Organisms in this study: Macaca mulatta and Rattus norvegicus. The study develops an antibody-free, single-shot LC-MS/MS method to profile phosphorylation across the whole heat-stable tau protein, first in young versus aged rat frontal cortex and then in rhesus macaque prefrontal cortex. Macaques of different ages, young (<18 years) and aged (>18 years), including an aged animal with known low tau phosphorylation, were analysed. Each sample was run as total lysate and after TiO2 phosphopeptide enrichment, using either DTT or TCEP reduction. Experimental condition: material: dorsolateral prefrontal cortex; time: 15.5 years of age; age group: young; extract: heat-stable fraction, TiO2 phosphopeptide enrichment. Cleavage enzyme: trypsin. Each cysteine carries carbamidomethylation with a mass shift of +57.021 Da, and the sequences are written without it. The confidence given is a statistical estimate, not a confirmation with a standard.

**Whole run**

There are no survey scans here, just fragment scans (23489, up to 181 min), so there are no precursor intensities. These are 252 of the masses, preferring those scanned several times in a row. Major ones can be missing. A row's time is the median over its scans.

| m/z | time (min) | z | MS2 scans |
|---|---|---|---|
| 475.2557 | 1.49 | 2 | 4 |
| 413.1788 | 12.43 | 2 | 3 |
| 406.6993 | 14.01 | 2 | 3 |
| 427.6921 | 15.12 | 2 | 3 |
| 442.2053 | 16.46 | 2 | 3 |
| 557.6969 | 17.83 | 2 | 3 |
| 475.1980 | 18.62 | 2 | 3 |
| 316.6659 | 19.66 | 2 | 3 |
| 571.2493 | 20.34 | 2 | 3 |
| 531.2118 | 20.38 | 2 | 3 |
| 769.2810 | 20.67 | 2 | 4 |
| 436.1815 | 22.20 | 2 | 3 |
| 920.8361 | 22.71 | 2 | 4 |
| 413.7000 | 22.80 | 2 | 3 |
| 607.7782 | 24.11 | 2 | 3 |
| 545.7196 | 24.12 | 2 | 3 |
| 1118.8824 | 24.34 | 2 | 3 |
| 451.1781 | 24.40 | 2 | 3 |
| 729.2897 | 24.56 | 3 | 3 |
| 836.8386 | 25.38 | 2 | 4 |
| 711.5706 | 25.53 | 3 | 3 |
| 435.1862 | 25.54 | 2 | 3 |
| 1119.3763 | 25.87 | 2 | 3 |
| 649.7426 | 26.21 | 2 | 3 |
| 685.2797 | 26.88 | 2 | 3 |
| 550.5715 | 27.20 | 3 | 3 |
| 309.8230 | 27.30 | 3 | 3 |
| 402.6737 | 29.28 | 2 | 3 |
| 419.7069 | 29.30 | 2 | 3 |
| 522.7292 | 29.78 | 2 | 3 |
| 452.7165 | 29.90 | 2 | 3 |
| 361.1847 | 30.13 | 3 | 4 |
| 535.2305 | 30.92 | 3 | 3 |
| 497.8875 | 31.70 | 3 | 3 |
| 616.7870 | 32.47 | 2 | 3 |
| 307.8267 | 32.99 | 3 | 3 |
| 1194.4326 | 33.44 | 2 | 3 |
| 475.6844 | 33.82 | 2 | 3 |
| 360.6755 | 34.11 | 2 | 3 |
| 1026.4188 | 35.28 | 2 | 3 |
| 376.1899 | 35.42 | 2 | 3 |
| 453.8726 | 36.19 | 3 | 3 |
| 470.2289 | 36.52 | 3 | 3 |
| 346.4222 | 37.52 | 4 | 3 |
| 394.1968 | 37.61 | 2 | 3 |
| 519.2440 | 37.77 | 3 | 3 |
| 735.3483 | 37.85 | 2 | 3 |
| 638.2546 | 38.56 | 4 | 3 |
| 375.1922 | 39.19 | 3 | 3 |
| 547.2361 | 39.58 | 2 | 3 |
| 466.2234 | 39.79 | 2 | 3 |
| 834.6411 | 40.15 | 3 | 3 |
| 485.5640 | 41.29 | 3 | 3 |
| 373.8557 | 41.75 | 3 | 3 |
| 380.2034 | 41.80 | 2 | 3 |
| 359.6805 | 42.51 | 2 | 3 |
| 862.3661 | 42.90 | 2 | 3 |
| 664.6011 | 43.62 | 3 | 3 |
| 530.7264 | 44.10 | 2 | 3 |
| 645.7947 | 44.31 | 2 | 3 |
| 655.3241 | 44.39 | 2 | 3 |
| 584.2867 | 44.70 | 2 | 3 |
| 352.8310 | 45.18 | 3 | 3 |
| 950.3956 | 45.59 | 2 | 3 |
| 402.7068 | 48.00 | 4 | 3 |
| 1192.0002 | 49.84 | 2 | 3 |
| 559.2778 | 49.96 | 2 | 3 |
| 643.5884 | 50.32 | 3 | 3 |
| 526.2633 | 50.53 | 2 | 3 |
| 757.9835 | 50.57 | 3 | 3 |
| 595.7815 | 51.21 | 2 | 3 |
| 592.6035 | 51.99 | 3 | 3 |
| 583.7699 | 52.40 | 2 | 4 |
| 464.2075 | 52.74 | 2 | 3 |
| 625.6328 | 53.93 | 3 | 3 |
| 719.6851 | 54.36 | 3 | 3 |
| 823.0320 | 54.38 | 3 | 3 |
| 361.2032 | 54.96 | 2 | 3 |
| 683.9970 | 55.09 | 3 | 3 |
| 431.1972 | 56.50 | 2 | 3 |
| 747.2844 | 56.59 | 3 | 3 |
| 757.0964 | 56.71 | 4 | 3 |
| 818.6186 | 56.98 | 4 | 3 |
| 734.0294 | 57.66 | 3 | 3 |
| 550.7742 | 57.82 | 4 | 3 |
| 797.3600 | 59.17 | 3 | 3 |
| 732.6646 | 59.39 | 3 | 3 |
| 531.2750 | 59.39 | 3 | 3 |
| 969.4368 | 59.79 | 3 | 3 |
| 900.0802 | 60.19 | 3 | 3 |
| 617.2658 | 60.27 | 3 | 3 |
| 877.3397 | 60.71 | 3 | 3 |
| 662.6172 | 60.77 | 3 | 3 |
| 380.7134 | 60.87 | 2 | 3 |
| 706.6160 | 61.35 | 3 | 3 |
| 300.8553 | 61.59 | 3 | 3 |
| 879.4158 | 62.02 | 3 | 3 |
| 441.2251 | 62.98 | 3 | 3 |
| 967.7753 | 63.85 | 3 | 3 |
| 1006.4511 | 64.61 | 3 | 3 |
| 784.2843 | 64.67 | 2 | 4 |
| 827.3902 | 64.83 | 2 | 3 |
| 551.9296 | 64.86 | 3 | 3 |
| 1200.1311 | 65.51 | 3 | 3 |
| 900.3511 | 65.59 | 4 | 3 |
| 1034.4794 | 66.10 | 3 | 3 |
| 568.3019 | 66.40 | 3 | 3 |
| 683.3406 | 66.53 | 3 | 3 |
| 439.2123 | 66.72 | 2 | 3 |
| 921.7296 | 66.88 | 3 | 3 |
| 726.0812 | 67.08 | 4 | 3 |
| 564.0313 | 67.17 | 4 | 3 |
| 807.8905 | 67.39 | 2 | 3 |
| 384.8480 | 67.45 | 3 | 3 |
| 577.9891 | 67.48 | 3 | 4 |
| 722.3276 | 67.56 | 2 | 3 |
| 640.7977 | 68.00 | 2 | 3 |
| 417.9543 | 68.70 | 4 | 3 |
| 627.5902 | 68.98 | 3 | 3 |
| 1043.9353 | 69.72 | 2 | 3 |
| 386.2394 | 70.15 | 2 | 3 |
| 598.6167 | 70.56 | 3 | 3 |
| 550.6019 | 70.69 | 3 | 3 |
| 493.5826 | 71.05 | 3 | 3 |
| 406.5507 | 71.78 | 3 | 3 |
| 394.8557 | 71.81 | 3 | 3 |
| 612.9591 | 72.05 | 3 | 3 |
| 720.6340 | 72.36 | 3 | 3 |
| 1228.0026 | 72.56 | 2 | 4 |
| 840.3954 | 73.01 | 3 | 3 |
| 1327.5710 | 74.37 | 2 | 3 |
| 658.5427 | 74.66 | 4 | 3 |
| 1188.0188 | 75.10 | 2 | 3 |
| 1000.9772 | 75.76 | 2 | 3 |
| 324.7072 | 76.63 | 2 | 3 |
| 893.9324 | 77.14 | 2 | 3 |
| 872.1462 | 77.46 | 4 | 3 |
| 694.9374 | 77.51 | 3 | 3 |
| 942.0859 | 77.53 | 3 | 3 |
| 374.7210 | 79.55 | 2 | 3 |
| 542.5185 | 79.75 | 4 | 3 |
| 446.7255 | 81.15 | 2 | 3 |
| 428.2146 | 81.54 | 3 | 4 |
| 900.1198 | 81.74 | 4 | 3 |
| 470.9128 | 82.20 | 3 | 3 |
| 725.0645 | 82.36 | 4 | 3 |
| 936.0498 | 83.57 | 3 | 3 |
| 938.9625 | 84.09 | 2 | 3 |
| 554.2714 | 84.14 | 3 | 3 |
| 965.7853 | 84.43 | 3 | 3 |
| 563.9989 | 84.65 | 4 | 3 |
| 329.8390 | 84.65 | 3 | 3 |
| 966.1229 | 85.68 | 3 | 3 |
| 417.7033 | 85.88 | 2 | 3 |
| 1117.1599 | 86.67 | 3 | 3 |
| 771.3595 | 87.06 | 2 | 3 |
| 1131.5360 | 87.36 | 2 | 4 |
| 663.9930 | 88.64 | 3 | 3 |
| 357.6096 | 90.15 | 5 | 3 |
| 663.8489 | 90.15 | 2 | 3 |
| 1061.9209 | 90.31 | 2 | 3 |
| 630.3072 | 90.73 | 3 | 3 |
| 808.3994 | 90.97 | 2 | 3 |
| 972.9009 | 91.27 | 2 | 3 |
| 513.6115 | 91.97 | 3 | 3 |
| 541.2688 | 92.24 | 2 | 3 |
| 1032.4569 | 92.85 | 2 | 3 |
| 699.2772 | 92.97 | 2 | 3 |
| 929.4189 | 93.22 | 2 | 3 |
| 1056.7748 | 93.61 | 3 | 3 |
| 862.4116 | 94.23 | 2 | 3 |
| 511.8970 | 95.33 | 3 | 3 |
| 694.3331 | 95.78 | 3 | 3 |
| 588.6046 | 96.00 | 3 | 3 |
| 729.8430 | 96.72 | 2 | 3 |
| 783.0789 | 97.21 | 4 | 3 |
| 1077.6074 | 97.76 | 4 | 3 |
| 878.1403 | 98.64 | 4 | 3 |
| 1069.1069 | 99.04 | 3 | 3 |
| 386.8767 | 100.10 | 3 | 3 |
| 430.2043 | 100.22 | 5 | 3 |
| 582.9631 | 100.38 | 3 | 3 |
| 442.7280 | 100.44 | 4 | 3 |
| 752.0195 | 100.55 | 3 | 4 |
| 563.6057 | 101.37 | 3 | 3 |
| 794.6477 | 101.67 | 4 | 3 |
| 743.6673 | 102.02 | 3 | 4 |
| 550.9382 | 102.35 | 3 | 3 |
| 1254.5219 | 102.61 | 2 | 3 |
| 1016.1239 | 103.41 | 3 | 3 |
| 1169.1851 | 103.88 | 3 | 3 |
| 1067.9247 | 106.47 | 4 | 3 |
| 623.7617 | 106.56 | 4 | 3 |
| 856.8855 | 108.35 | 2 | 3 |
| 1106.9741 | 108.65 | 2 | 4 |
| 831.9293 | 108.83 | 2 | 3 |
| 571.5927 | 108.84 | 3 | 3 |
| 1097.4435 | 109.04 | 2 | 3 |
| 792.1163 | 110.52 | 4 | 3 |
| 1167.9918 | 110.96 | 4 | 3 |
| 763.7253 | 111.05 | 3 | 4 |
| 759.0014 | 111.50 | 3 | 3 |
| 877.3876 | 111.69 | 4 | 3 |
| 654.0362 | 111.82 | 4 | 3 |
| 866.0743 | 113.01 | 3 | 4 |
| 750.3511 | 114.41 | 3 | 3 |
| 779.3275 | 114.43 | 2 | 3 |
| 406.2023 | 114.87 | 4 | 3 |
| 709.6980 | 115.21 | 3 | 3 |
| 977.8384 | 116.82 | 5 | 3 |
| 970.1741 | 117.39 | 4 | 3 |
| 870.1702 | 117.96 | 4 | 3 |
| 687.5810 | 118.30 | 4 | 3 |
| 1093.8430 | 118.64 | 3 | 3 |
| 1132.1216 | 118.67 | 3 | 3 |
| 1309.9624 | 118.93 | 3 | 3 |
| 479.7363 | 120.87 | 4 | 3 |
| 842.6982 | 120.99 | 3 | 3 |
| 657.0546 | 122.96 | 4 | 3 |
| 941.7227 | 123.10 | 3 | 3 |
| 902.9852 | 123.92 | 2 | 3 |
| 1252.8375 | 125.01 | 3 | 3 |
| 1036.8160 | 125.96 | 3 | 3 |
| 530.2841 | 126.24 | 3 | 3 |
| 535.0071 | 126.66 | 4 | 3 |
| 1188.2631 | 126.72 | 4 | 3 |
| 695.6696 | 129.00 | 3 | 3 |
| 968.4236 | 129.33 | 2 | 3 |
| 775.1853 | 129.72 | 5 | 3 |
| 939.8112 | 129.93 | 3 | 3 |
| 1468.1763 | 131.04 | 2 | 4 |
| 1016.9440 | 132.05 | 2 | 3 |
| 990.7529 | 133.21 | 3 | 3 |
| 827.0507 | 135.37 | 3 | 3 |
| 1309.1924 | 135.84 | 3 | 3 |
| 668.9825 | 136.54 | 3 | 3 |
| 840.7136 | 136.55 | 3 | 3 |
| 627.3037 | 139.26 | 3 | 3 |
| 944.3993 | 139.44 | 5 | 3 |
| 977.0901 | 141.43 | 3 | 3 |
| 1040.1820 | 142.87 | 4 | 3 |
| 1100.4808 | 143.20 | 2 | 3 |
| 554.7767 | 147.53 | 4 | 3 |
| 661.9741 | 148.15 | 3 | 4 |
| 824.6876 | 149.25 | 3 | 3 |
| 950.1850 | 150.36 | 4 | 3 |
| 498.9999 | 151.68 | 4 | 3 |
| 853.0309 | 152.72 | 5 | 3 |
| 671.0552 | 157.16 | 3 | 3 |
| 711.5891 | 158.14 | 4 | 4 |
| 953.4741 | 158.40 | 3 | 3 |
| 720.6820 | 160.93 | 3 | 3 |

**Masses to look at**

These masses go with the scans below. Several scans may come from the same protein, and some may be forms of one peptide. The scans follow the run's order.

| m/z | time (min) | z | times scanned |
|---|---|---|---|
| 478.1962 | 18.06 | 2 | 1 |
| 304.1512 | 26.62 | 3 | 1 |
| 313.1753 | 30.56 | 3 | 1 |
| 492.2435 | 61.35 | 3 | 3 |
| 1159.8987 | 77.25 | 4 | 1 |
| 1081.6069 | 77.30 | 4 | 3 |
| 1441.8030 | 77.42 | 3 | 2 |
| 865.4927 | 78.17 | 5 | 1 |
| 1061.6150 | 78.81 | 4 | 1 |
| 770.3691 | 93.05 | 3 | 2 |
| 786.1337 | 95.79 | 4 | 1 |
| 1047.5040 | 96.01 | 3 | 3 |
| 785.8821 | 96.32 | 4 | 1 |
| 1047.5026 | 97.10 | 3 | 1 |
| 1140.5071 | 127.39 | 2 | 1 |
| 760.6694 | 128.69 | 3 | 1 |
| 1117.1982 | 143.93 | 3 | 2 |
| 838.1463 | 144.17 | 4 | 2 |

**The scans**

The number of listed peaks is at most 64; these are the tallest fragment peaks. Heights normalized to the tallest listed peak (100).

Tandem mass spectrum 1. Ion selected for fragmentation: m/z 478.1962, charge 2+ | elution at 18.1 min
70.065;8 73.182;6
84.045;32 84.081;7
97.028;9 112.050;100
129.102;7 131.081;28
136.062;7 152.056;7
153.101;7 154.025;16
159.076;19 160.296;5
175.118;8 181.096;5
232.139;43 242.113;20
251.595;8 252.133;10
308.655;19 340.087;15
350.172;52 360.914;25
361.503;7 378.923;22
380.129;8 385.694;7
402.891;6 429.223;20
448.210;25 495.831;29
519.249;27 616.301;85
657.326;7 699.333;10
Ranked matches:
1) SAT[+79.9663]PATDGR 99%
Labelled peaks: 70.065 (imm. P) | 131.081 (a2+) | 159.076 (b2+) | 175.118 (y1+) | 232.139 (y2+) | 242.113 (b3-H3PO4+) | 308.655 (y6++) | 340.087 (b3+) | 350.172 (y7-H3PO4++) | 385.694 (y8-H3PO4++) | 448.210 (y4+) | 519.249 (y5+) | 616.301 (y6+) | 699.333 (y7-H3PO4+)

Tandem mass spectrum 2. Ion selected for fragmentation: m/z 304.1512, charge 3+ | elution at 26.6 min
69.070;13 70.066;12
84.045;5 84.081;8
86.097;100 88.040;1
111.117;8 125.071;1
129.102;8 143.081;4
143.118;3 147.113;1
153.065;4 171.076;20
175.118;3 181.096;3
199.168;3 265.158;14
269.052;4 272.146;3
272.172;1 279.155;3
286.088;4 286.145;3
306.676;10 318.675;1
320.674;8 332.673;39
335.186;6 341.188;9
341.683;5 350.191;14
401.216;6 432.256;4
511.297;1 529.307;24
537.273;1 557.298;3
Ranked matches:
1) T[+79.9663]SLPKER 50%
2) TS[+79.9663]LPKER 40%
Labelled peaks (first sequence): 70.066 (imm. P) | 84.045 (imm. E-H2O) | 84.081 (imm. K-NH3) | 86.097 (imm. L/I) | 171.076 (b2-H3PO4+) | 175.118 (y1+) | 265.158 (y4++) | 269.052 (b2+) | 432.256 (y3+) | 511.297 (y4-H2O+) | 529.307 (y4+)

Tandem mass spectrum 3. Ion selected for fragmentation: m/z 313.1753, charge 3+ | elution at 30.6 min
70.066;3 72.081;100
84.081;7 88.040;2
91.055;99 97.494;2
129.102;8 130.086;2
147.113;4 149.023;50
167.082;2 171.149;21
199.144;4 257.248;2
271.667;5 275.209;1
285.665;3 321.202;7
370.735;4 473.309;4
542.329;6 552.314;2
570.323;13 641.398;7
Ranked matches:
1) VVVS[+79.9663]PTKK 99%
Labelled peaks: 70.066 (imm. P) | 72.081 (imm. V) | 84.081 (imm. K-NH3) | 129.102 (y1-H2O+) | 130.086 (y1-NH3+) | 147.113 (y1+) | 171.149 (a2+) | 199.144 (b2+) | 271.667 (y5-H3PO4++) | 275.209 (y2+) | 321.202 (y6-H3PO4++) | 370.735 (y7-H3PO4++) | 473.309 (y4+) | 542.329 (y5-H3PO4+) | 641.398 (y6-H3PO4+)

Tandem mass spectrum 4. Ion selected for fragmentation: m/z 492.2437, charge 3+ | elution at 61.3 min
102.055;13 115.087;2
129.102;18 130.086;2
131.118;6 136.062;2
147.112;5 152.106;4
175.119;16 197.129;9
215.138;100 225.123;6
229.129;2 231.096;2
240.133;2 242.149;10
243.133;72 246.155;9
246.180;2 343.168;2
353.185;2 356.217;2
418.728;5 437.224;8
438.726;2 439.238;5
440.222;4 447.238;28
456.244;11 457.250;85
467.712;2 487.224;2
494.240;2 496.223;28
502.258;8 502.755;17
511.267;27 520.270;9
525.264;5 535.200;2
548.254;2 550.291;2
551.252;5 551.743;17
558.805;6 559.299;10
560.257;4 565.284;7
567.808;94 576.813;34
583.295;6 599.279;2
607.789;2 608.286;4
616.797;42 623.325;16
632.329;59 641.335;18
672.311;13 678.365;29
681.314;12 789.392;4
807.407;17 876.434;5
Ranked matches:
1) LELQGPRGS[+79.9663]PNAR 99%
Labelled peaks: 102.055 (imm. E) | 175.119 (y1+) | 215.138 (a2+) | 225.123 (b2-H2O+) | 229.129 (y4++) | 242.149 (int LQ) | 243.133 (b2+) | 246.155 (y2+) | 343.168 (y3-NH3+) | 356.217 (b3+) | 418.728 (y8-H3PO4++) | 439.238 (y4-H2O+) | 440.222 (y4-NH3+) | 447.238 (y9-H3PO4++) | 457.250 (y4+) | 467.712 (y8++) | 487.224 (y9-H2O++) | 496.223 (y9++) | 511.267 (y10-H3PO4++) | 551.252 (y10-H2O++) | 551.743 (y10-NH3++) | 560.257 (y10++) | 567.808 (y11-H3PO4++) | 583.295 (y6-H3PO4+) | 607.789 (y11-H2O++) | 608.286 (y11-NH3++) | 616.797 (y11++) | 632.329 (y12-H3PO4++) | 672.311 (y12-H2O++) | 681.314 (y12++)

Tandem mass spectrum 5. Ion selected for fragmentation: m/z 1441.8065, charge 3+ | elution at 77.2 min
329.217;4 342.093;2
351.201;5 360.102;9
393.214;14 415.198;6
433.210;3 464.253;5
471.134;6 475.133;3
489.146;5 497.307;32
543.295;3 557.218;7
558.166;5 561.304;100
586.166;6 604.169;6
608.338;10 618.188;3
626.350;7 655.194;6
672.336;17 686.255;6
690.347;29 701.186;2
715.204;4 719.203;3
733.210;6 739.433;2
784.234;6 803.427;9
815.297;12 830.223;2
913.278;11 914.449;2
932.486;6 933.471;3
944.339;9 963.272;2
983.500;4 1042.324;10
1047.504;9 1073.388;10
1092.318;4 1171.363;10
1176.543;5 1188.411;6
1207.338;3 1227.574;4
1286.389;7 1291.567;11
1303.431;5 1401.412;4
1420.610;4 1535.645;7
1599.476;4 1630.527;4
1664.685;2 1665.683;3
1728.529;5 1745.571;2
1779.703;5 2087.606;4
Ranked matches:
1) KEDS[+79.9663]DEEEEDDS[+79.9663]EEDDEDDEDEDEDEDEIEPAVM[+15.9949]K 99%
Labelled peaks: 329.217 (y3-CH4SO+) | 342.093 (int EDD-H2O) | 360.102 (int EDD) | 393.214 (y3+) | 415.198 (int PAVM[+15.9949]) | 464.253 (y4+) | 475.133 (int DDED) | 489.146 (int EEDD) | 497.307 (y5-CH4SO+) | 557.218 (b5-H3PO4+) | 561.304 (y5+) | 626.350 (y6-CH4SO+) | 655.194 (b5+) | 672.336 (y6-H2O+) | 686.255 (b6-H3PO4+) | 690.347 (y6+) | 739.433 (y7-CH4SO+) | 784.234 (b6+) | 803.427 (y7+) | 815.297 (b7-H3PO4+) | 913.278 (b7+) | 944.339 (b8-H3PO4+) | 983.500 (y9-CH4SO+) | 1042.324 (b8+) | 1047.504 (y9+) | 1073.388 (b9-H3PO4+) | 1171.363 (b9+) | 1176.543 (y10+) | 1188.411 (b10-H3PO4+) | 1227.574 (y11-CH4SO+) | 1286.389 (b10+) | 1291.567 (y11+) | 1303.431 (b11-H3PO4+) | 1401.412 (b11+) | 1420.610 (y12+) | 1535.645 (y13+) | 1599.476 (b13-H3PO4+) | 1664.685 (y14+) | 1665.683 (y14+ iso1) | 1728.529 (b14-H3PO4+) | 1779.703 (y15+) | 2087.606 (b17-H3PO4+)

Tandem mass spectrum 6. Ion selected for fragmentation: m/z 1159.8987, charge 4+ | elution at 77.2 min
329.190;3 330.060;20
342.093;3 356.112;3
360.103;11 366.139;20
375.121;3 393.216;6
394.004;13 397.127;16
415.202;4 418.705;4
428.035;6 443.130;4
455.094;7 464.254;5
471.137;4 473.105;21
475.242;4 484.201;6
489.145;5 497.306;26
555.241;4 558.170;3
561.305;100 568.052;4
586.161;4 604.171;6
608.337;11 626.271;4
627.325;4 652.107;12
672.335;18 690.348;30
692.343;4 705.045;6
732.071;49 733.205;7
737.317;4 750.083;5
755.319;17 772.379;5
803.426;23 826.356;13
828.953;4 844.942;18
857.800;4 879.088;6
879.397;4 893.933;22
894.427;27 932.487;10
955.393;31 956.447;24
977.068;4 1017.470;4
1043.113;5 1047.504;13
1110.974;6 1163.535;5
Relative to scan 5, the neutral mass is about 313.17 Da heavier. Shared peaks include that scan's y3+, y4+, y5+, y6+, y7+ and y9+.
Ranked matches:
1) NAKKEDS[+79.9663]DEEEEDDS[+79.9663]EEDDEDDEDEDEDEDEIEPAVM[+15.9949]K 60%
Labelled peaks: 342.093 (int EDD-H2O) | 360.103 (int EDD) | 393.216 (y3+) | 415.202 (int PAVM[+15.9949]) | 464.254 (y4+) | 489.145 (int EEDD) | 497.306 (y5-CH4SO+) | 561.305 (y5+) | 672.335 (y6-H2O+) | 690.348 (y6+) | 803.426 (y7+) | 857.800 (b14++) | 932.487 (y8+) | 1047.504 (y9+)

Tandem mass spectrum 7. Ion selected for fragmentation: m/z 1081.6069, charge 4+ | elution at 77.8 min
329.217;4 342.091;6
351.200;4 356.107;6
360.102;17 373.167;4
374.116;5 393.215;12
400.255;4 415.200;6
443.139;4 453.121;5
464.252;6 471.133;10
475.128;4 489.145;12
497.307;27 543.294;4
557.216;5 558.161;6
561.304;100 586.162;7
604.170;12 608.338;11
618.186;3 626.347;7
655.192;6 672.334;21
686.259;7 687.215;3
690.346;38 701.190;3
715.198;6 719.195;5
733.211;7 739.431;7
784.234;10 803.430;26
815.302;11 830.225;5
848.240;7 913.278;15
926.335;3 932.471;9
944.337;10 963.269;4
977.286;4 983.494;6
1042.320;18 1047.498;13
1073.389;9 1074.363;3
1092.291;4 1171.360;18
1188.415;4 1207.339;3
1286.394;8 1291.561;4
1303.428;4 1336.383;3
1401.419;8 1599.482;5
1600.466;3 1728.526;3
The same neutral mass as scan 5, at another charge. Shared peaks include that scan's b11+, y3+, y4+, y5+, y6+, y7+, y9+ and y11+.
Ranked matches:
1) KEDS[+79.9663]DEEEEDDS[+79.9663]EEDDEDDEDEDEDEDEIEPAVM[+15.9949]K 99%
Labelled peaks: 329.217 (y3-CH4SO+) | 342.091 (int EDD-H2O) | 356.107 (int DEE-H2O) | 360.102 (int EDD) | 373.167 (b3+) | 374.116 (int DEE) | 393.215 (y3+) | 400.255 (y4-CH4SO+) | 415.200 (int PAVM[+15.9949]) | 464.252 (y4+) | 475.128 (int DDED) | 489.145 (int EEDD) | 497.307 (y5-CH4SO+) | 557.216 (b5-H3PO4+) | 561.304 (y5+) | 626.347 (y6-CH4SO+) | 655.192 (b5+) | 672.334 (y6-H2O+) | 686.259 (b6-H3PO4+) | 690.346 (y6+) | 739.431 (y7-CH4SO+) | 784.234 (b6+) | 803.430 (y7+) | 815.302 (b7-H3PO4+) | 913.278 (b7+) | 932.471 (y8+) | 944.337 (b8-H3PO4+) | 983.494 (y9-CH4SO+) | 1042.320 (b8+) | 1047.498 (y9+) | 1073.389 (b9-H3PO4+) | 1171.360 (b9+) | 1188.415 (b10-H3PO4+) | 1286.394 (b10+) | 1291.561 (y11+) | 1303.428 (b11-H3PO4+) | 1401.419 (b11+) | 1599.482 (b13-H3PO4+) | 1728.526 (b14-H3PO4+)

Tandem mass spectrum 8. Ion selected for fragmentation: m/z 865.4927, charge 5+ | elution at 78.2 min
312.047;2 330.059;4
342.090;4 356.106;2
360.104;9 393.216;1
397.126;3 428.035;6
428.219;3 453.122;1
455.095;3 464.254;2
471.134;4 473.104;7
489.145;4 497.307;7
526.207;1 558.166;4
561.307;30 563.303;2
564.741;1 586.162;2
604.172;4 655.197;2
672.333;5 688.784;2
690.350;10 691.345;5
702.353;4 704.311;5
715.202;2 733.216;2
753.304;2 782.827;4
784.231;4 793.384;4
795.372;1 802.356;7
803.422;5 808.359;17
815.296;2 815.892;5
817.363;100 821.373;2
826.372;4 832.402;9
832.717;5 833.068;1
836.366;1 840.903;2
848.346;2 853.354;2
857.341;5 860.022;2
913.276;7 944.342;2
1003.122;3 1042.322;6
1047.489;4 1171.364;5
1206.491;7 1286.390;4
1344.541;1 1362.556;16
The same neutral mass as scan 7, at another charge and at about the same time. The peaks in common include that scan's b9+, b10+, y3+, y4+, y5+, y6+, y7+ and y9+.
Ranked matches:
1) KEDS[+79.9663]DEEEEDDS[+79.9663]EEDDEDDEDEDEDEDEIEPAVM[+15.9949]K 90%
Labelled peaks: 342.090 (int EDD-H2O) | 360.104 (int EDD) | 393.216 (y3+) | 464.254 (y4+) | 489.145 (int EEDD) | 497.307 (y5-CH4SO+) | 561.307 (y5+) | 655.197 (b5+) | 672.333 (y6-H2O+) | 690.350 (y6+) | 784.231 (b6+) | 803.422 (y7+) | 815.296 (b7-H3PO4+) | 913.276 (b7+) | 944.342 (b8-H3PO4+) | 1042.322 (b8+) | 1047.489 (y9+) | 1171.364 (b9+) | 1286.390 (b10+)

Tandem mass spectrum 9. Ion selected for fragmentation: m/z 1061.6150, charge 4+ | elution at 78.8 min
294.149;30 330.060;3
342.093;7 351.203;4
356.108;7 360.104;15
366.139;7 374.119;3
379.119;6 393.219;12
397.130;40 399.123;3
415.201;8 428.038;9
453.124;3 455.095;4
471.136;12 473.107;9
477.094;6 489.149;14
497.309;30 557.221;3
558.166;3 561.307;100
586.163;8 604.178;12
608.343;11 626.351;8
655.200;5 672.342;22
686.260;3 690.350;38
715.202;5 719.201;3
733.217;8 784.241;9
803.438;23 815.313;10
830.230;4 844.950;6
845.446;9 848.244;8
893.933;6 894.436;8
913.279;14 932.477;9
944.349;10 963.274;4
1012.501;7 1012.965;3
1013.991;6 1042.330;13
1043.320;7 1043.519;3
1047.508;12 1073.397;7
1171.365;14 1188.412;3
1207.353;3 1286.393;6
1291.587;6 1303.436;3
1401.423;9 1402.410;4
Compared with scan 5, this peptide measures about 79.97 Da lighter. Recurring here: scan 5's b10+, b11+, y3+, y5+, y6+, y7+, y9+ and y11+.
Ranked matches:
1) KEDS[+79.9663]DEEEEDDSEEDDEDDEDEDEDEDEIEPAVM[+15.9949]K 90%
Labelled peaks: 294.149 (y2+) | 342.093 (int EDD-H2O) | 356.108 (int DEE-H2O) | 360.104 (int EDD) | 374.119 (int DEE) | 393.219 (y3+) | 415.201 (int PAVM[+15.9949]) | 489.149 (int EEDD) | 497.309 (y5-CH4SO+) | 557.221 (b5-H3PO4+) | 561.307 (y5+) | 626.351 (y6-CH4SO+) | 655.200 (b5+) | 672.342 (y6-H2O+) | 686.260 (b6-H3PO4+) | 690.350 (y6+) | 784.241 (b6+) | 803.438 (y7+) | 815.313 (b7-H3PO4+) | 913.279 (b7+) | 932.477 (y8+) | 944.349 (b8-H3PO4+) | 1042.330 (b8+) | 1047.508 (y9+) | 1073.397 (b9-H3PO4+) | 1171.365 (b9+) | 1188.412 (b10-H3PO4+) | 1286.393 (b10+) | 1291.587 (y11+) | 1303.436 (b11-H3PO4+) | 1401.423 (b11+)

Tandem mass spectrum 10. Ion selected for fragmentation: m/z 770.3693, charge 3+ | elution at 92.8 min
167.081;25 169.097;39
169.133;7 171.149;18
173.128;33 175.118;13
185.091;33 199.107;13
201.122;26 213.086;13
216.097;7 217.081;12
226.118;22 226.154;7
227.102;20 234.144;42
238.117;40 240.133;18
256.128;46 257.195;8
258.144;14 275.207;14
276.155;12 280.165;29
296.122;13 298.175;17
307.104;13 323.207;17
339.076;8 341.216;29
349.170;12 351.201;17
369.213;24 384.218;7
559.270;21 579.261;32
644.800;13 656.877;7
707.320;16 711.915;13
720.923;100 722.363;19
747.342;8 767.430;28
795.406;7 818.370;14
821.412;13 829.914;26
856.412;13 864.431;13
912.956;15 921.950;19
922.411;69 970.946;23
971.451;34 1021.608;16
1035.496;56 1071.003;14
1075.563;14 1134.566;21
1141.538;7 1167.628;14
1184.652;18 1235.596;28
Ranked matches:
1) APSLPSS[+79.9663]PEKTVLSQQTEDSK 98%
Labelled peaks: 167.081 (int PS-H2O) | 169.097 (b2+) | 173.128 (int SL-CO) | 185.091 (int PS) | 199.107 (int PE-CO) | 201.122 (int SL) | 216.097 (int SQ) | 227.102 (int PE) | 234.144 (y2+) | 238.117 (b3-H2O+) | 240.133 (int EK-H2O) | 256.128 (b3+) | 258.144 (int EK) | 280.165 (int PSL-H2O) | 298.175 (int PSL) | 341.216 (a4+) | 349.170 (y3+) | 351.201 (b4-H2O+) | 369.213 (b4+) | 559.270 (y10-NH3++) | 579.261 (y5+) | 707.320 (y6+) | 795.406 (y14++) | 829.914 (y15-H3PO4++) | 921.950 (y17-H3PO4++) | 922.411 (y8+) | 970.946 (y17++) | 971.451 (y17++ iso1) | 1035.496 (y9+) | 1071.003 (y19++) | 1134.566 (y10+) | 1235.596 (y11+)

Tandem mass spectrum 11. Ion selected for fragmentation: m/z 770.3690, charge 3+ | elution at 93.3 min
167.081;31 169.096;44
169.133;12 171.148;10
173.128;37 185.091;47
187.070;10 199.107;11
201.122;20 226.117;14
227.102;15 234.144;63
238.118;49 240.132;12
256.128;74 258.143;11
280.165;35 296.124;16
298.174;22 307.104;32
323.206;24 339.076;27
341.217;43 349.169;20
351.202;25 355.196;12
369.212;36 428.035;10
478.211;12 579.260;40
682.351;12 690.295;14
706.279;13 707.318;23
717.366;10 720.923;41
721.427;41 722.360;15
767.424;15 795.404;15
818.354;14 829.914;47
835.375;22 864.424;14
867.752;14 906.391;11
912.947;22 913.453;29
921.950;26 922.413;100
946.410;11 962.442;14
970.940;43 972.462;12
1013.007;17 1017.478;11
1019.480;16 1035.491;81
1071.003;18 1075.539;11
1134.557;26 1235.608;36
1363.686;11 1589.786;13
Same precursor as scan 10. Shared peaks include scan 10's y6+, y8+, y9+, y10+, y11+, y14++, y17++ and y19++.
Ranked matches:
1) APSLPSS[+79.9663]PEKTVLSQQTEDSK 98%
Labelled peaks: 167.081 (int PS-H2O) | 169.096 (b2+) | 173.128 (int SL-CO) | 185.091 (int PS) | 199.107 (int PE-CO) | 201.122 (int SL) | 227.102 (int PE) | 234.144 (y2+) | 238.118 (b3-H2O+) | 240.132 (int EK-H2O) | 256.128 (b3+) | 258.143 (int EK) | 280.165 (int PSL-H2O) | 298.174 (int PSL) | 341.217 (a4+) | 349.169 (y3+) | 351.202 (b4-H2O+) | 355.196 (int PEK) | 369.212 (b4+) | 478.211 (y4+) | 579.260 (y5+) | 682.351 (y12++) | 690.295 (y6-NH3+) | 706.279 (int PSS[+79.9663]PEK) | 707.318 (y6+) | 795.404 (y14++) | 818.354 (y7-NH3+) | 829.914 (y15-H3PO4++) | 835.375 (y7+) | 921.950 (y17-H3PO4++) | 922.413 (y8+) | 970.940 (y17++) | 972.462 (b18-NH3++) | 1017.478 (y9-H2O+) | 1035.491 (y9+) | 1071.003 (y19++) | 1134.557 (y10+) | 1235.608 (y11+) | 1363.686 (y12+) | 1589.786 (y14+)

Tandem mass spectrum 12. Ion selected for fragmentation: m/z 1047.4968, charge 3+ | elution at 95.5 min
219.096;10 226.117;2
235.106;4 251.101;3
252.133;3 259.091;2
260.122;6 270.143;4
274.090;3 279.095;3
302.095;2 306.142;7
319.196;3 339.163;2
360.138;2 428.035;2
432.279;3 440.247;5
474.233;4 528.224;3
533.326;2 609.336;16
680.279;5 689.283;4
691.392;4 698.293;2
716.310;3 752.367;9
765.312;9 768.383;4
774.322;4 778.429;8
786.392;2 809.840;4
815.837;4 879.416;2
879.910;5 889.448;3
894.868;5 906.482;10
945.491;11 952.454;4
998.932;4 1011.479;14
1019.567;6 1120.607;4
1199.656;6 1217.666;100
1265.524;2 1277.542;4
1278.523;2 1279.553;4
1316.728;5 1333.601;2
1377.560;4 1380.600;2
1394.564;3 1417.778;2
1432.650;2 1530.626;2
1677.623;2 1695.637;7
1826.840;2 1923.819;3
Ranked matches:
1) SATPATDGRAT[+79.9663]PATEESTVPTIQSSATLATK 65%
2) SATPAT[+79.9663]DGRATPATEESTVPTIQSSATLATK 15%
Labelled peaks (first sequence): 252.133 (int ATP-H2O) | 259.091 (int EE) | 260.122 (b3+) | 270.143 (int ATP) | 319.196 (y3+) | 339.163 (b4-H2O+) | 360.138 (int TEE) | 432.279 (y4+) | 440.247 (int PTIQ) | 528.224 (int PATEE) | 533.326 (y5+) | 609.336 (y12++) | 691.392 (y7+) | 778.429 (y8+) | 809.840 (b16-H2O++) | 889.448 (y9-NH3+) | 906.482 (y9+) | 1011.479 (b11-H3PO4+) | 1019.567 (y10+) | 1120.607 (y11+) | 1199.656 (y12-H2O+) | 1217.666 (y12+) | 1277.542 (b13+) | 1316.728 (y13+) | 1417.778 (y14+) | 1923.819 (b19+)

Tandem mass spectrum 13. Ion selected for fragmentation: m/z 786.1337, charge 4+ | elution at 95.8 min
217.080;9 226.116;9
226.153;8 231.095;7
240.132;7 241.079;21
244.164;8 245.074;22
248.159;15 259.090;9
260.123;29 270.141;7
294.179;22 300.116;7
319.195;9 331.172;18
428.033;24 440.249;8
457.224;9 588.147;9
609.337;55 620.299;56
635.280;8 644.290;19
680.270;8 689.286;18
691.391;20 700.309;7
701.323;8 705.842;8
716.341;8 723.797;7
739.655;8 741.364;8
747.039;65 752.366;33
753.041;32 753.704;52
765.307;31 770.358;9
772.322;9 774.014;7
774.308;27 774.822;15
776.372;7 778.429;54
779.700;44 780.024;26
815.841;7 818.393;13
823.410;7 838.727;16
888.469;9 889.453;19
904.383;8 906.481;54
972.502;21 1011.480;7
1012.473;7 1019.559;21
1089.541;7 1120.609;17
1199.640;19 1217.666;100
Ranked matches:
1) SATPATDGRAT[+79.9663]PATEESTVPTIQSSATLATK selected as M+1 65%
2) SATPAT[+79.9663]DGRATPATEESTVPTIQSSATLATK selected as M+1 10%
3) SATPATDGRATPATEES[+79.9663]TVPTIQSSATLATK selected as M+1 5%
Labelled peaks (first sequence): 248.159 (y2+) | 260.123 (b3+) | 270.141 (int ATP) | 294.179 (y6-NH3++) | 319.195 (y3+) | 440.249 (int PTIQ) | 609.337 (y12++) | 644.290 (b7+) | 691.391 (y7+) | 778.429 (y8+) | 888.469 (y9-H2O+) | 889.453 (y9-NH3+) | 904.383 (b18-NH3++) | 906.481 (y9+) | 1011.480 (b11-H3PO4+) | 1012.473 (b21-H3PO4++) | 1019.559 (y10+) | 1120.609 (y11+) | 1199.640 (y12-H2O+) | 1217.666 (y12+)

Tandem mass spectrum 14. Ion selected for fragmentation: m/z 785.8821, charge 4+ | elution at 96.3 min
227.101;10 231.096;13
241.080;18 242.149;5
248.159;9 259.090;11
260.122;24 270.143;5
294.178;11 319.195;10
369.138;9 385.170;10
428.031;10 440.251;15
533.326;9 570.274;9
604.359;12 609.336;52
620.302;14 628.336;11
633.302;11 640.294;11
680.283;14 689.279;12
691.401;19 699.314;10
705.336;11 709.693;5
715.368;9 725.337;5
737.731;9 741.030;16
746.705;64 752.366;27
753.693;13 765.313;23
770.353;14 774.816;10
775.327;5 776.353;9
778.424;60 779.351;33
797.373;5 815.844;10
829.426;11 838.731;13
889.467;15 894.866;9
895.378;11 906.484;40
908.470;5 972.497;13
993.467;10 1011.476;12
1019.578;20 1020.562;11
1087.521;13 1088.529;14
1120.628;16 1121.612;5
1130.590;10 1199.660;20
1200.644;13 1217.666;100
Ranked matches:
1) SATPATDGRAT[+79.9663]PATEESTVPTIQSSATLATK 60%
2) SATPAT[+79.9663]DGRATPATEESTVPTIQSSATLATK 15%
Labelled peaks (first sequence): 231.096 (int TE) | 241.080 (int EE-H2O) | 242.149 (int IQ) | 248.159 (y2+) | 259.090 (int EE) | 260.122 (b3+) | 270.143 (int ATP) | 319.195 (y3+) | 385.170 (int PATD) | 440.251 (int PTIQ) | 533.326 (y5+) | 604.359 (y6+) | 609.336 (y12++) | 705.336 (b15-H3PO4++) | 778.424 (y8+) | 906.484 (y9+) | 1011.476 (b11-H3PO4+) | 1199.660 (y12-H2O+) | 1200.644 (y12-NH3+) | 1217.666 (y12+)

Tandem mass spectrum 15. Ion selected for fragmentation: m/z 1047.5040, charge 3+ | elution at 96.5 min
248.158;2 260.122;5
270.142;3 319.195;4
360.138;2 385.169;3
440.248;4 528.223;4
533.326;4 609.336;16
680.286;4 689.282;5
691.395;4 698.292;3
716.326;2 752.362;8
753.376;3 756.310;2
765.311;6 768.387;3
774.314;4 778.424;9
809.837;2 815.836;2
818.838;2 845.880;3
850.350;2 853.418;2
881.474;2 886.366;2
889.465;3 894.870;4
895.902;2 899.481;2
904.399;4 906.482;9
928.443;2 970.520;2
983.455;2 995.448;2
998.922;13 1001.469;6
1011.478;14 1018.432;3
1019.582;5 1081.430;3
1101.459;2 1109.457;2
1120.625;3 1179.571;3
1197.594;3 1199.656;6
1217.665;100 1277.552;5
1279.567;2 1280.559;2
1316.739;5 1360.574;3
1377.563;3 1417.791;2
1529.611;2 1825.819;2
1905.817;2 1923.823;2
Ranked matches:
1) SATPATDGRAT[+79.9663]PATEESTVPTIQSSATLATK 95%
Labelled peaks: 248.158 (y2+) | 260.122 (b3+) | 270.142 (int ATP) | 319.195 (y3+) | 360.138 (int TEE) | 385.169 (int PATD) | 440.248 (int PTIQ) | 528.223 (int PATEE) | 533.326 (y5+) | 609.336 (y12++) | 691.395 (y7+) | 778.424 (y8+) | 809.837 (b16-H2O++) | 818.838 (b16++) | 889.465 (y9-NH3+) | 906.482 (y9+) | 928.443 (b10+) | 1011.478 (b11-H3PO4+) | 1109.457 (b11+) | 1120.625 (y11+) | 1179.571 (b13-H3PO4+) | 1199.656 (y12-H2O+) | 1217.665 (y12+) | 1277.552 (b13+) | 1316.739 (y13+) | 1360.574 (b14-H2O+) | 1417.791 (y14+) | 1905.817 (b19-H2O+) | 1923.823 (b19+)

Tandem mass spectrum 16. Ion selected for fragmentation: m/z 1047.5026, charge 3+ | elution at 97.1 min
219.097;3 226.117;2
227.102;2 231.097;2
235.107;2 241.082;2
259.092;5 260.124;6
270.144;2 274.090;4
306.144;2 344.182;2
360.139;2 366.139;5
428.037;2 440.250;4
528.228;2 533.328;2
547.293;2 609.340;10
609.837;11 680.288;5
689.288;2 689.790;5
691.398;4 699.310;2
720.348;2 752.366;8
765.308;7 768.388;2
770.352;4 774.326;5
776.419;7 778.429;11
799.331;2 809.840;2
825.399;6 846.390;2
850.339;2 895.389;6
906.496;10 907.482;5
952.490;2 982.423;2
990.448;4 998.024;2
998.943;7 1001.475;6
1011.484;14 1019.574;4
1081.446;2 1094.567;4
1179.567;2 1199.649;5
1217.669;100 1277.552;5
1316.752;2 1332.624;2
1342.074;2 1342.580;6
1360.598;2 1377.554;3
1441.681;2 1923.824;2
Same precursor as scan 15. The peaks in common include that scan's b19+, y5+, y7+, y8+, y9+, y12+, y12++ and y13+.
Ranked matches:
1) SATPATDGRAT[+79.9663]PATEESTVPTIQSSATLATK 65%
2) SATPAT[+79.9663]DGRATPATEESTVPTIQSSATLATK 15%
Labelled peaks (first sequence): 231.097 (int TE) | 241.082 (int EE-H2O) | 259.092 (int EE) | 260.124 (b3+) | 270.144 (int ATP) | 360.139 (int TEE) | 440.250 (int PTIQ) | 528.228 (int PATEE) | 533.328 (y5+) | 609.340 (y12++) | 609.837 (y12++ iso1) | 691.398 (y7+) | 778.429 (y8+) | 809.840 (b16-H2O++) | 906.496 (y9+) | 1011.484 (b11-H3PO4+) | 1019.574 (y10+) | 1179.567 (b13-H3PO4+) | 1199.649 (y12-H2O+) | 1217.669 (y12+) | 1277.552 (b13+) | 1316.752 (y13+) | 1360.598 (b14-H2O+) | 1923.824 (b19+)

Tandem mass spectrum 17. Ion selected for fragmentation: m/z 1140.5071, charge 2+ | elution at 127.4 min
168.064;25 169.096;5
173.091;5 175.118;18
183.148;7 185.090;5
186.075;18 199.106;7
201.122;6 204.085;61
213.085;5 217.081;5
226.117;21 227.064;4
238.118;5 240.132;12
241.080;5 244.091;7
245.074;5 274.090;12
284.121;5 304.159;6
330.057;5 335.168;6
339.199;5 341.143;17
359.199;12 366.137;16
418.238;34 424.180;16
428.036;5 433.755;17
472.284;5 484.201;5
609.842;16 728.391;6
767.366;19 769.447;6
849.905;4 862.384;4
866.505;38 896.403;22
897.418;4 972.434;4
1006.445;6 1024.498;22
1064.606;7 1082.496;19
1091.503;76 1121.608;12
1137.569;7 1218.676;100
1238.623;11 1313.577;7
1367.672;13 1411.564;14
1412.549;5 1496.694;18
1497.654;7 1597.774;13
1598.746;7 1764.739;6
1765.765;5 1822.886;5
Ranked matches:
1) GLS[+79.9663]EDTTEETLKESFDGSVR 90%
Labelled peaks: 175.118 (y1+) | 240.132 (b3-H3PO4+) | 418.238 (y4+) | 484.201 (b5-H3PO4+) | 767.366 (y7+) | 849.905 (y15++) | 896.403 (y8+) | 1006.445 (y18-H3PO4++) | 1024.498 (y9+) | 1091.503 (parent-H3PO4++) | 1137.569 (y10+) | 1238.623 (y11+) | 1367.672 (y12+) | 1496.694 (y13+) | 1597.774 (y14+)

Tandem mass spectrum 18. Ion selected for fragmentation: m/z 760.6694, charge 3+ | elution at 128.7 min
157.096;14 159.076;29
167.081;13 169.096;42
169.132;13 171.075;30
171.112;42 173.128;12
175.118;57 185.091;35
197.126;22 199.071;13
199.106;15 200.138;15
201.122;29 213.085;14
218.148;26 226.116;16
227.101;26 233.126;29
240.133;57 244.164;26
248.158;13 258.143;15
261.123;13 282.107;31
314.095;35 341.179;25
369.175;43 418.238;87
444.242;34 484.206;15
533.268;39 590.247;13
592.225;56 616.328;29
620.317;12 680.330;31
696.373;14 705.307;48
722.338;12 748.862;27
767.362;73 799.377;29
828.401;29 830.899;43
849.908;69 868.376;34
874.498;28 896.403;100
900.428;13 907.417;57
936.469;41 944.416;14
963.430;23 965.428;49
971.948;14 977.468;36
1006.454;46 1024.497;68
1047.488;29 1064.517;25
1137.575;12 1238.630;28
Same neutral mass as scan 17, at another charge. Recurring here: that scan's y1+, y4+, y7+, y8+, y9+, y10+, y11+ and y15++.
Ranked matches:
1) GLS[+79.9663]EDTTEETLKESFDGSVR 99%
Labelled peaks: 171.112 (b2+) | 175.118 (y1+) | 240.133 (b3-H3PO4+) | 258.143 (int KE) | 369.175 (b4-H3PO4+) | 418.238 (y4+) | 484.206 (b5-H3PO4+) | 533.268 (y5+) | 680.330 (y6+) | 748.862 (y13++) | 767.362 (y7+) | 799.377 (y14++) | 849.908 (y15++) | 896.403 (y8+) | 907.417 (y16++) | 963.430 (y17-NH3++) | 971.948 (y17++) | 1006.454 (y18-H3PO4++) | 1024.497 (y9+) | 1137.575 (y10+) | 1238.630 (y11+)

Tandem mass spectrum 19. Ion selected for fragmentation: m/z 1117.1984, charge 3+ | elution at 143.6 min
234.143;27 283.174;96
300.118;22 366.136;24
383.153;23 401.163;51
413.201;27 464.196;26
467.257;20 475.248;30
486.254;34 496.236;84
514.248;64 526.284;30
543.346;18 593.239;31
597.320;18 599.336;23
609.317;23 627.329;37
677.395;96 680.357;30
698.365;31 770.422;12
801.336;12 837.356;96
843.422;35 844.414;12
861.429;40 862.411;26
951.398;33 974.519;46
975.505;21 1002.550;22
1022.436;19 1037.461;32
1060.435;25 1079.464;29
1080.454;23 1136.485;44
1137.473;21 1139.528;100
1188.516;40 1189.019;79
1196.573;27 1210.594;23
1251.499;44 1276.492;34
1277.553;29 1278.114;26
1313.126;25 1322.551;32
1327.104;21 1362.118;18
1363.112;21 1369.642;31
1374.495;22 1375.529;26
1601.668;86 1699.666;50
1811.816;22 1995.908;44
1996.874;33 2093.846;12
Ranked matches:
1) TPDSLIAYIPGKPSPIPEVSEES[+79.9663]EEEEQAK 75%
2) TPDSLIAYIPGKPSPIPEVS[+79.9663]EESEEEEQAK 10%
Labelled peaks (first sequence): 283.174 (int PGK) | 300.118 (int PDS) | 383.153 (b4-H2O+) | 401.163 (b4+) | 413.201 (int PDSL) | 467.257 (int PGKPS) | 475.248 (y4+) | 486.254 (a5+) | 496.236 (b5-H2O+) | 514.248 (b5+) | 526.284 (int PDSLI) | 597.320 (int PDSLIA) | 599.336 (a6+) | 609.317 (b6-H2O+) | 627.329 (b6+) | 680.357 (b7-H2O+) | 698.365 (b7+) | 801.336 (y14-H3PO4++) | 843.422 (b8-H2O+) | 861.429 (b8+) | 974.519 (b9+) | 1060.435 (y9-H3PO4+) | 1139.528 (y21-H3PO4++) | 1188.516 (y21++) | 1189.019 (y21++ iso1) | 1276.492 (y11-H3PO4+) | 1313.126 (y24-H3PO4++) | 1362.118 (y24++) | 1369.642 (y25-H3PO4++) | 1374.495 (y11+) | 1601.668 (y14-H3PO4+) | 1699.666 (y14+) | 1811.816 (y16-H3PO4+) | 1995.908 (y18-H3PO4+) | 2093.846 (y18+)

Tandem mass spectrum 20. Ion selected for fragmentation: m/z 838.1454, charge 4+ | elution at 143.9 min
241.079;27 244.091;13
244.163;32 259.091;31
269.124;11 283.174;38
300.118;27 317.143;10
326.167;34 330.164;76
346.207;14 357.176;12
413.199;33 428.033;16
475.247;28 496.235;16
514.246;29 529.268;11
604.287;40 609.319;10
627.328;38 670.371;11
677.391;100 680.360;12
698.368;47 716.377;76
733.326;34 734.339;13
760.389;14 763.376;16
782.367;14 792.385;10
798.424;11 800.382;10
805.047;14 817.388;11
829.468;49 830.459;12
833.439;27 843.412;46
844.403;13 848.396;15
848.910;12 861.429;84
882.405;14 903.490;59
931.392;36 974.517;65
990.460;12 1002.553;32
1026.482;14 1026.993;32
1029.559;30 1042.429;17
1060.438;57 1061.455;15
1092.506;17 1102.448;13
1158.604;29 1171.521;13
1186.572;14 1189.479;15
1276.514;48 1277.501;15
Ranked matches:
1) TPDSLIAYIPGKPSPIPEVSEES[+79.9663]EEEEQAK 90%
Labelled peaks: 283.174 (int PGK) | 300.118 (int PDS) | 326.167 (int PEV) | 346.207 (y3+) | 413.199 (int PDSL) | 475.247 (y4+) | 496.235 (b5-H2O+) | 514.246 (b5+) | 604.287 (y5+) | 609.319 (b6-H2O+) | 627.328 (b6+) | 670.371 (a7+) | 680.360 (b7-H2O+) | 698.368 (b7+) | 733.326 (y6+) | 843.412 (b8-H2O+) | 861.429 (b8+) | 931.392 (y8-H3PO4+) | 974.517 (b9+) | 1060.438 (y9-H3PO4+) | 1189.479 (y10-H3PO4+) | 1276.514 (y11-H3PO4+)

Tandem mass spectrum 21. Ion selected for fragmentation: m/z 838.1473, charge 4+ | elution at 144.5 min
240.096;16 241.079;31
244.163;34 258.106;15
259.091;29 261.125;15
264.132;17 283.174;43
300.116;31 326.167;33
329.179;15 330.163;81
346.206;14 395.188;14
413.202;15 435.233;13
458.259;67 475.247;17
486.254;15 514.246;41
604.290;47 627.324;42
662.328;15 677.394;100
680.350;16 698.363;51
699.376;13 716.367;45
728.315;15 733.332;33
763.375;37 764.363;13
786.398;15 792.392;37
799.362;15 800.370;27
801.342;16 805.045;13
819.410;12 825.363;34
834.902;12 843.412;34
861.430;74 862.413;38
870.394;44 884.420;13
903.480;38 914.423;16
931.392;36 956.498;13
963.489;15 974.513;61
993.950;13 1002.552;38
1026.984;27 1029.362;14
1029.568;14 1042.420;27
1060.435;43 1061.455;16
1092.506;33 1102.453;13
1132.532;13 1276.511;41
The same precursor as scan 20. Recurring here: that scan's b6+, b7+, b8+, b9+, y3+, y4+, y5+ and y6+.
Ranked matches:
1) TPDSLIAYIPGKPSPIPEVSEES[+79.9663]EEEEQAK 90%
Labelled peaks: 283.174 (int PGK) | 300.116 (int PDS) | 326.167 (int PEV) | 329.179 (y3-NH3+) | 346.206 (y3+) | 413.202 (int PDSL) | 475.247 (y4+) | 486.254 (a5+) | 514.246 (b5+) | 604.290 (y5+) | 627.324 (b6+) | 680.350 (b7-H2O+) | 698.363 (b7+) | 733.332 (y6+) | 801.342 (y14-H3PO4++) | 843.412 (b8-H2O+) | 861.430 (b8+) | 931.392 (y8-H3PO4+) | 956.498 (b9-H2O+) | 974.513 (b9+) | 1029.362 (y8+) | 1060.435 (y9-H3PO4+) | 1276.511 (y11-H3PO4+)

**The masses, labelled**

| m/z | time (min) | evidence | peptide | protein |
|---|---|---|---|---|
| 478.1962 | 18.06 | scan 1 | SAT[+79.9663]PATDGR | CAMKV |
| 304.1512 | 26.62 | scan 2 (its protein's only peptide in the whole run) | T[+79.9663]SLPKER (site uncertain) | Utrn (rests on one peptide) |
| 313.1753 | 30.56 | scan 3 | VVVS[+79.9663]PTKK | NCL |
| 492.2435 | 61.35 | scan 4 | LELQGPRGS[+79.9663]PNAR | NCL |
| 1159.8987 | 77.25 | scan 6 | NAKKEDS[+79.9663]DEEEEDDS[+79.9663]EEDDEDDEDEDEDEDEIEPAVM[+15.9949]K (uncertain) | NCL, if the peptide is right |
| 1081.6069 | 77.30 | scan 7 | KEDS[+79.9663]DEEEEDDS[+79.9663]EEDDEDDEDEDEDEDEIEPAVM[+15.9949]K | NCL |
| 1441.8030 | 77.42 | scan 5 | KEDS[+79.9663]DEEEEDDS[+79.9663]EEDDEDDEDEDEDEDEIEPAVM[+15.9949]K | NCL |
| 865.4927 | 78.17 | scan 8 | KEDS[+79.9663]DEEEEDDS[+79.9663]EEDDEDDEDEDEDEDEIEPAVM[+15.9949]K | NCL |
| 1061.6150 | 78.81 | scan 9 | KEDS[+79.9663]DEEEEDDSEEDDEDDEDEDEDEDEIEPAVM[+15.9949]K | NCL |
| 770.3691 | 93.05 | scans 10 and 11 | APSLPSS[+79.9663]PEKTVLSQQTEDSK | Ankyrin-3 (G7N2F0) |
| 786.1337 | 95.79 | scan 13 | SATPATDGRAT[+79.9663]PATEESTVPTIQSSATLATK selected as M+1 (uncertain) | CAMKV, if the peptide is right |
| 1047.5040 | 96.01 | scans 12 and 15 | SATPATDGRAT[+79.9663]PATEESTVPTIQSSATLATK | CAMKV |
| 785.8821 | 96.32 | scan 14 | SATPATDGRAT[+79.9663]PATEESTVPTIQSSATLATK (uncertain) | CAMKV, if the peptide is right |
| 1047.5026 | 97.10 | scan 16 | SATPATDGRAT[+79.9663]PATEESTVPTIQSSATLATK (uncertain) | CAMKV, if the peptide is right |
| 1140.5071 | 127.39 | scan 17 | GLS[+79.9663]EDTTEETLKESFDGSVR | NCL |
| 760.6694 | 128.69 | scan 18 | GLS[+79.9663]EDTTEETLKESFDGSVR | NCL |
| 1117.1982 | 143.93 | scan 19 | TPDSLIAYIPGKPSPIPEVSEES[+79.9663]EEEEQAK (site uncertain) | Ankyrin-3 (G7N2F0) |
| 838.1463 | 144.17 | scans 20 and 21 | TPDSLIAYIPGKPSPIPEVSEES[+79.9663]EEEEQAK | Ankyrin-3 (G7N2F0) |

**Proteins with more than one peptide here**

- Scans 1 and 15: 2 peptides of CaM kinase-like vesicle-associated protein (CAMKV, H9FZN0). These scans cover residues 425-455 of its 501 residues. Scans 12, 13, 14 and 16 may belong here too.
- Scans 3, 4, 5, 7, 8, 9, 17 and 18: 4 peptides of Nucleolin (NCL, H9H3Z4). These scans cover residues 64-71, 142-176, 556-568 and 579-598 of its 711 residues. Scan 6 may belong here too.
- Scans 10, 11, 19, 20 and 21: 2 peptides of Ankyrin-3 (EGK_19834, G7N2F0). These scans cover residues 2666-2686 and 3185-3214 of its 4376 residues.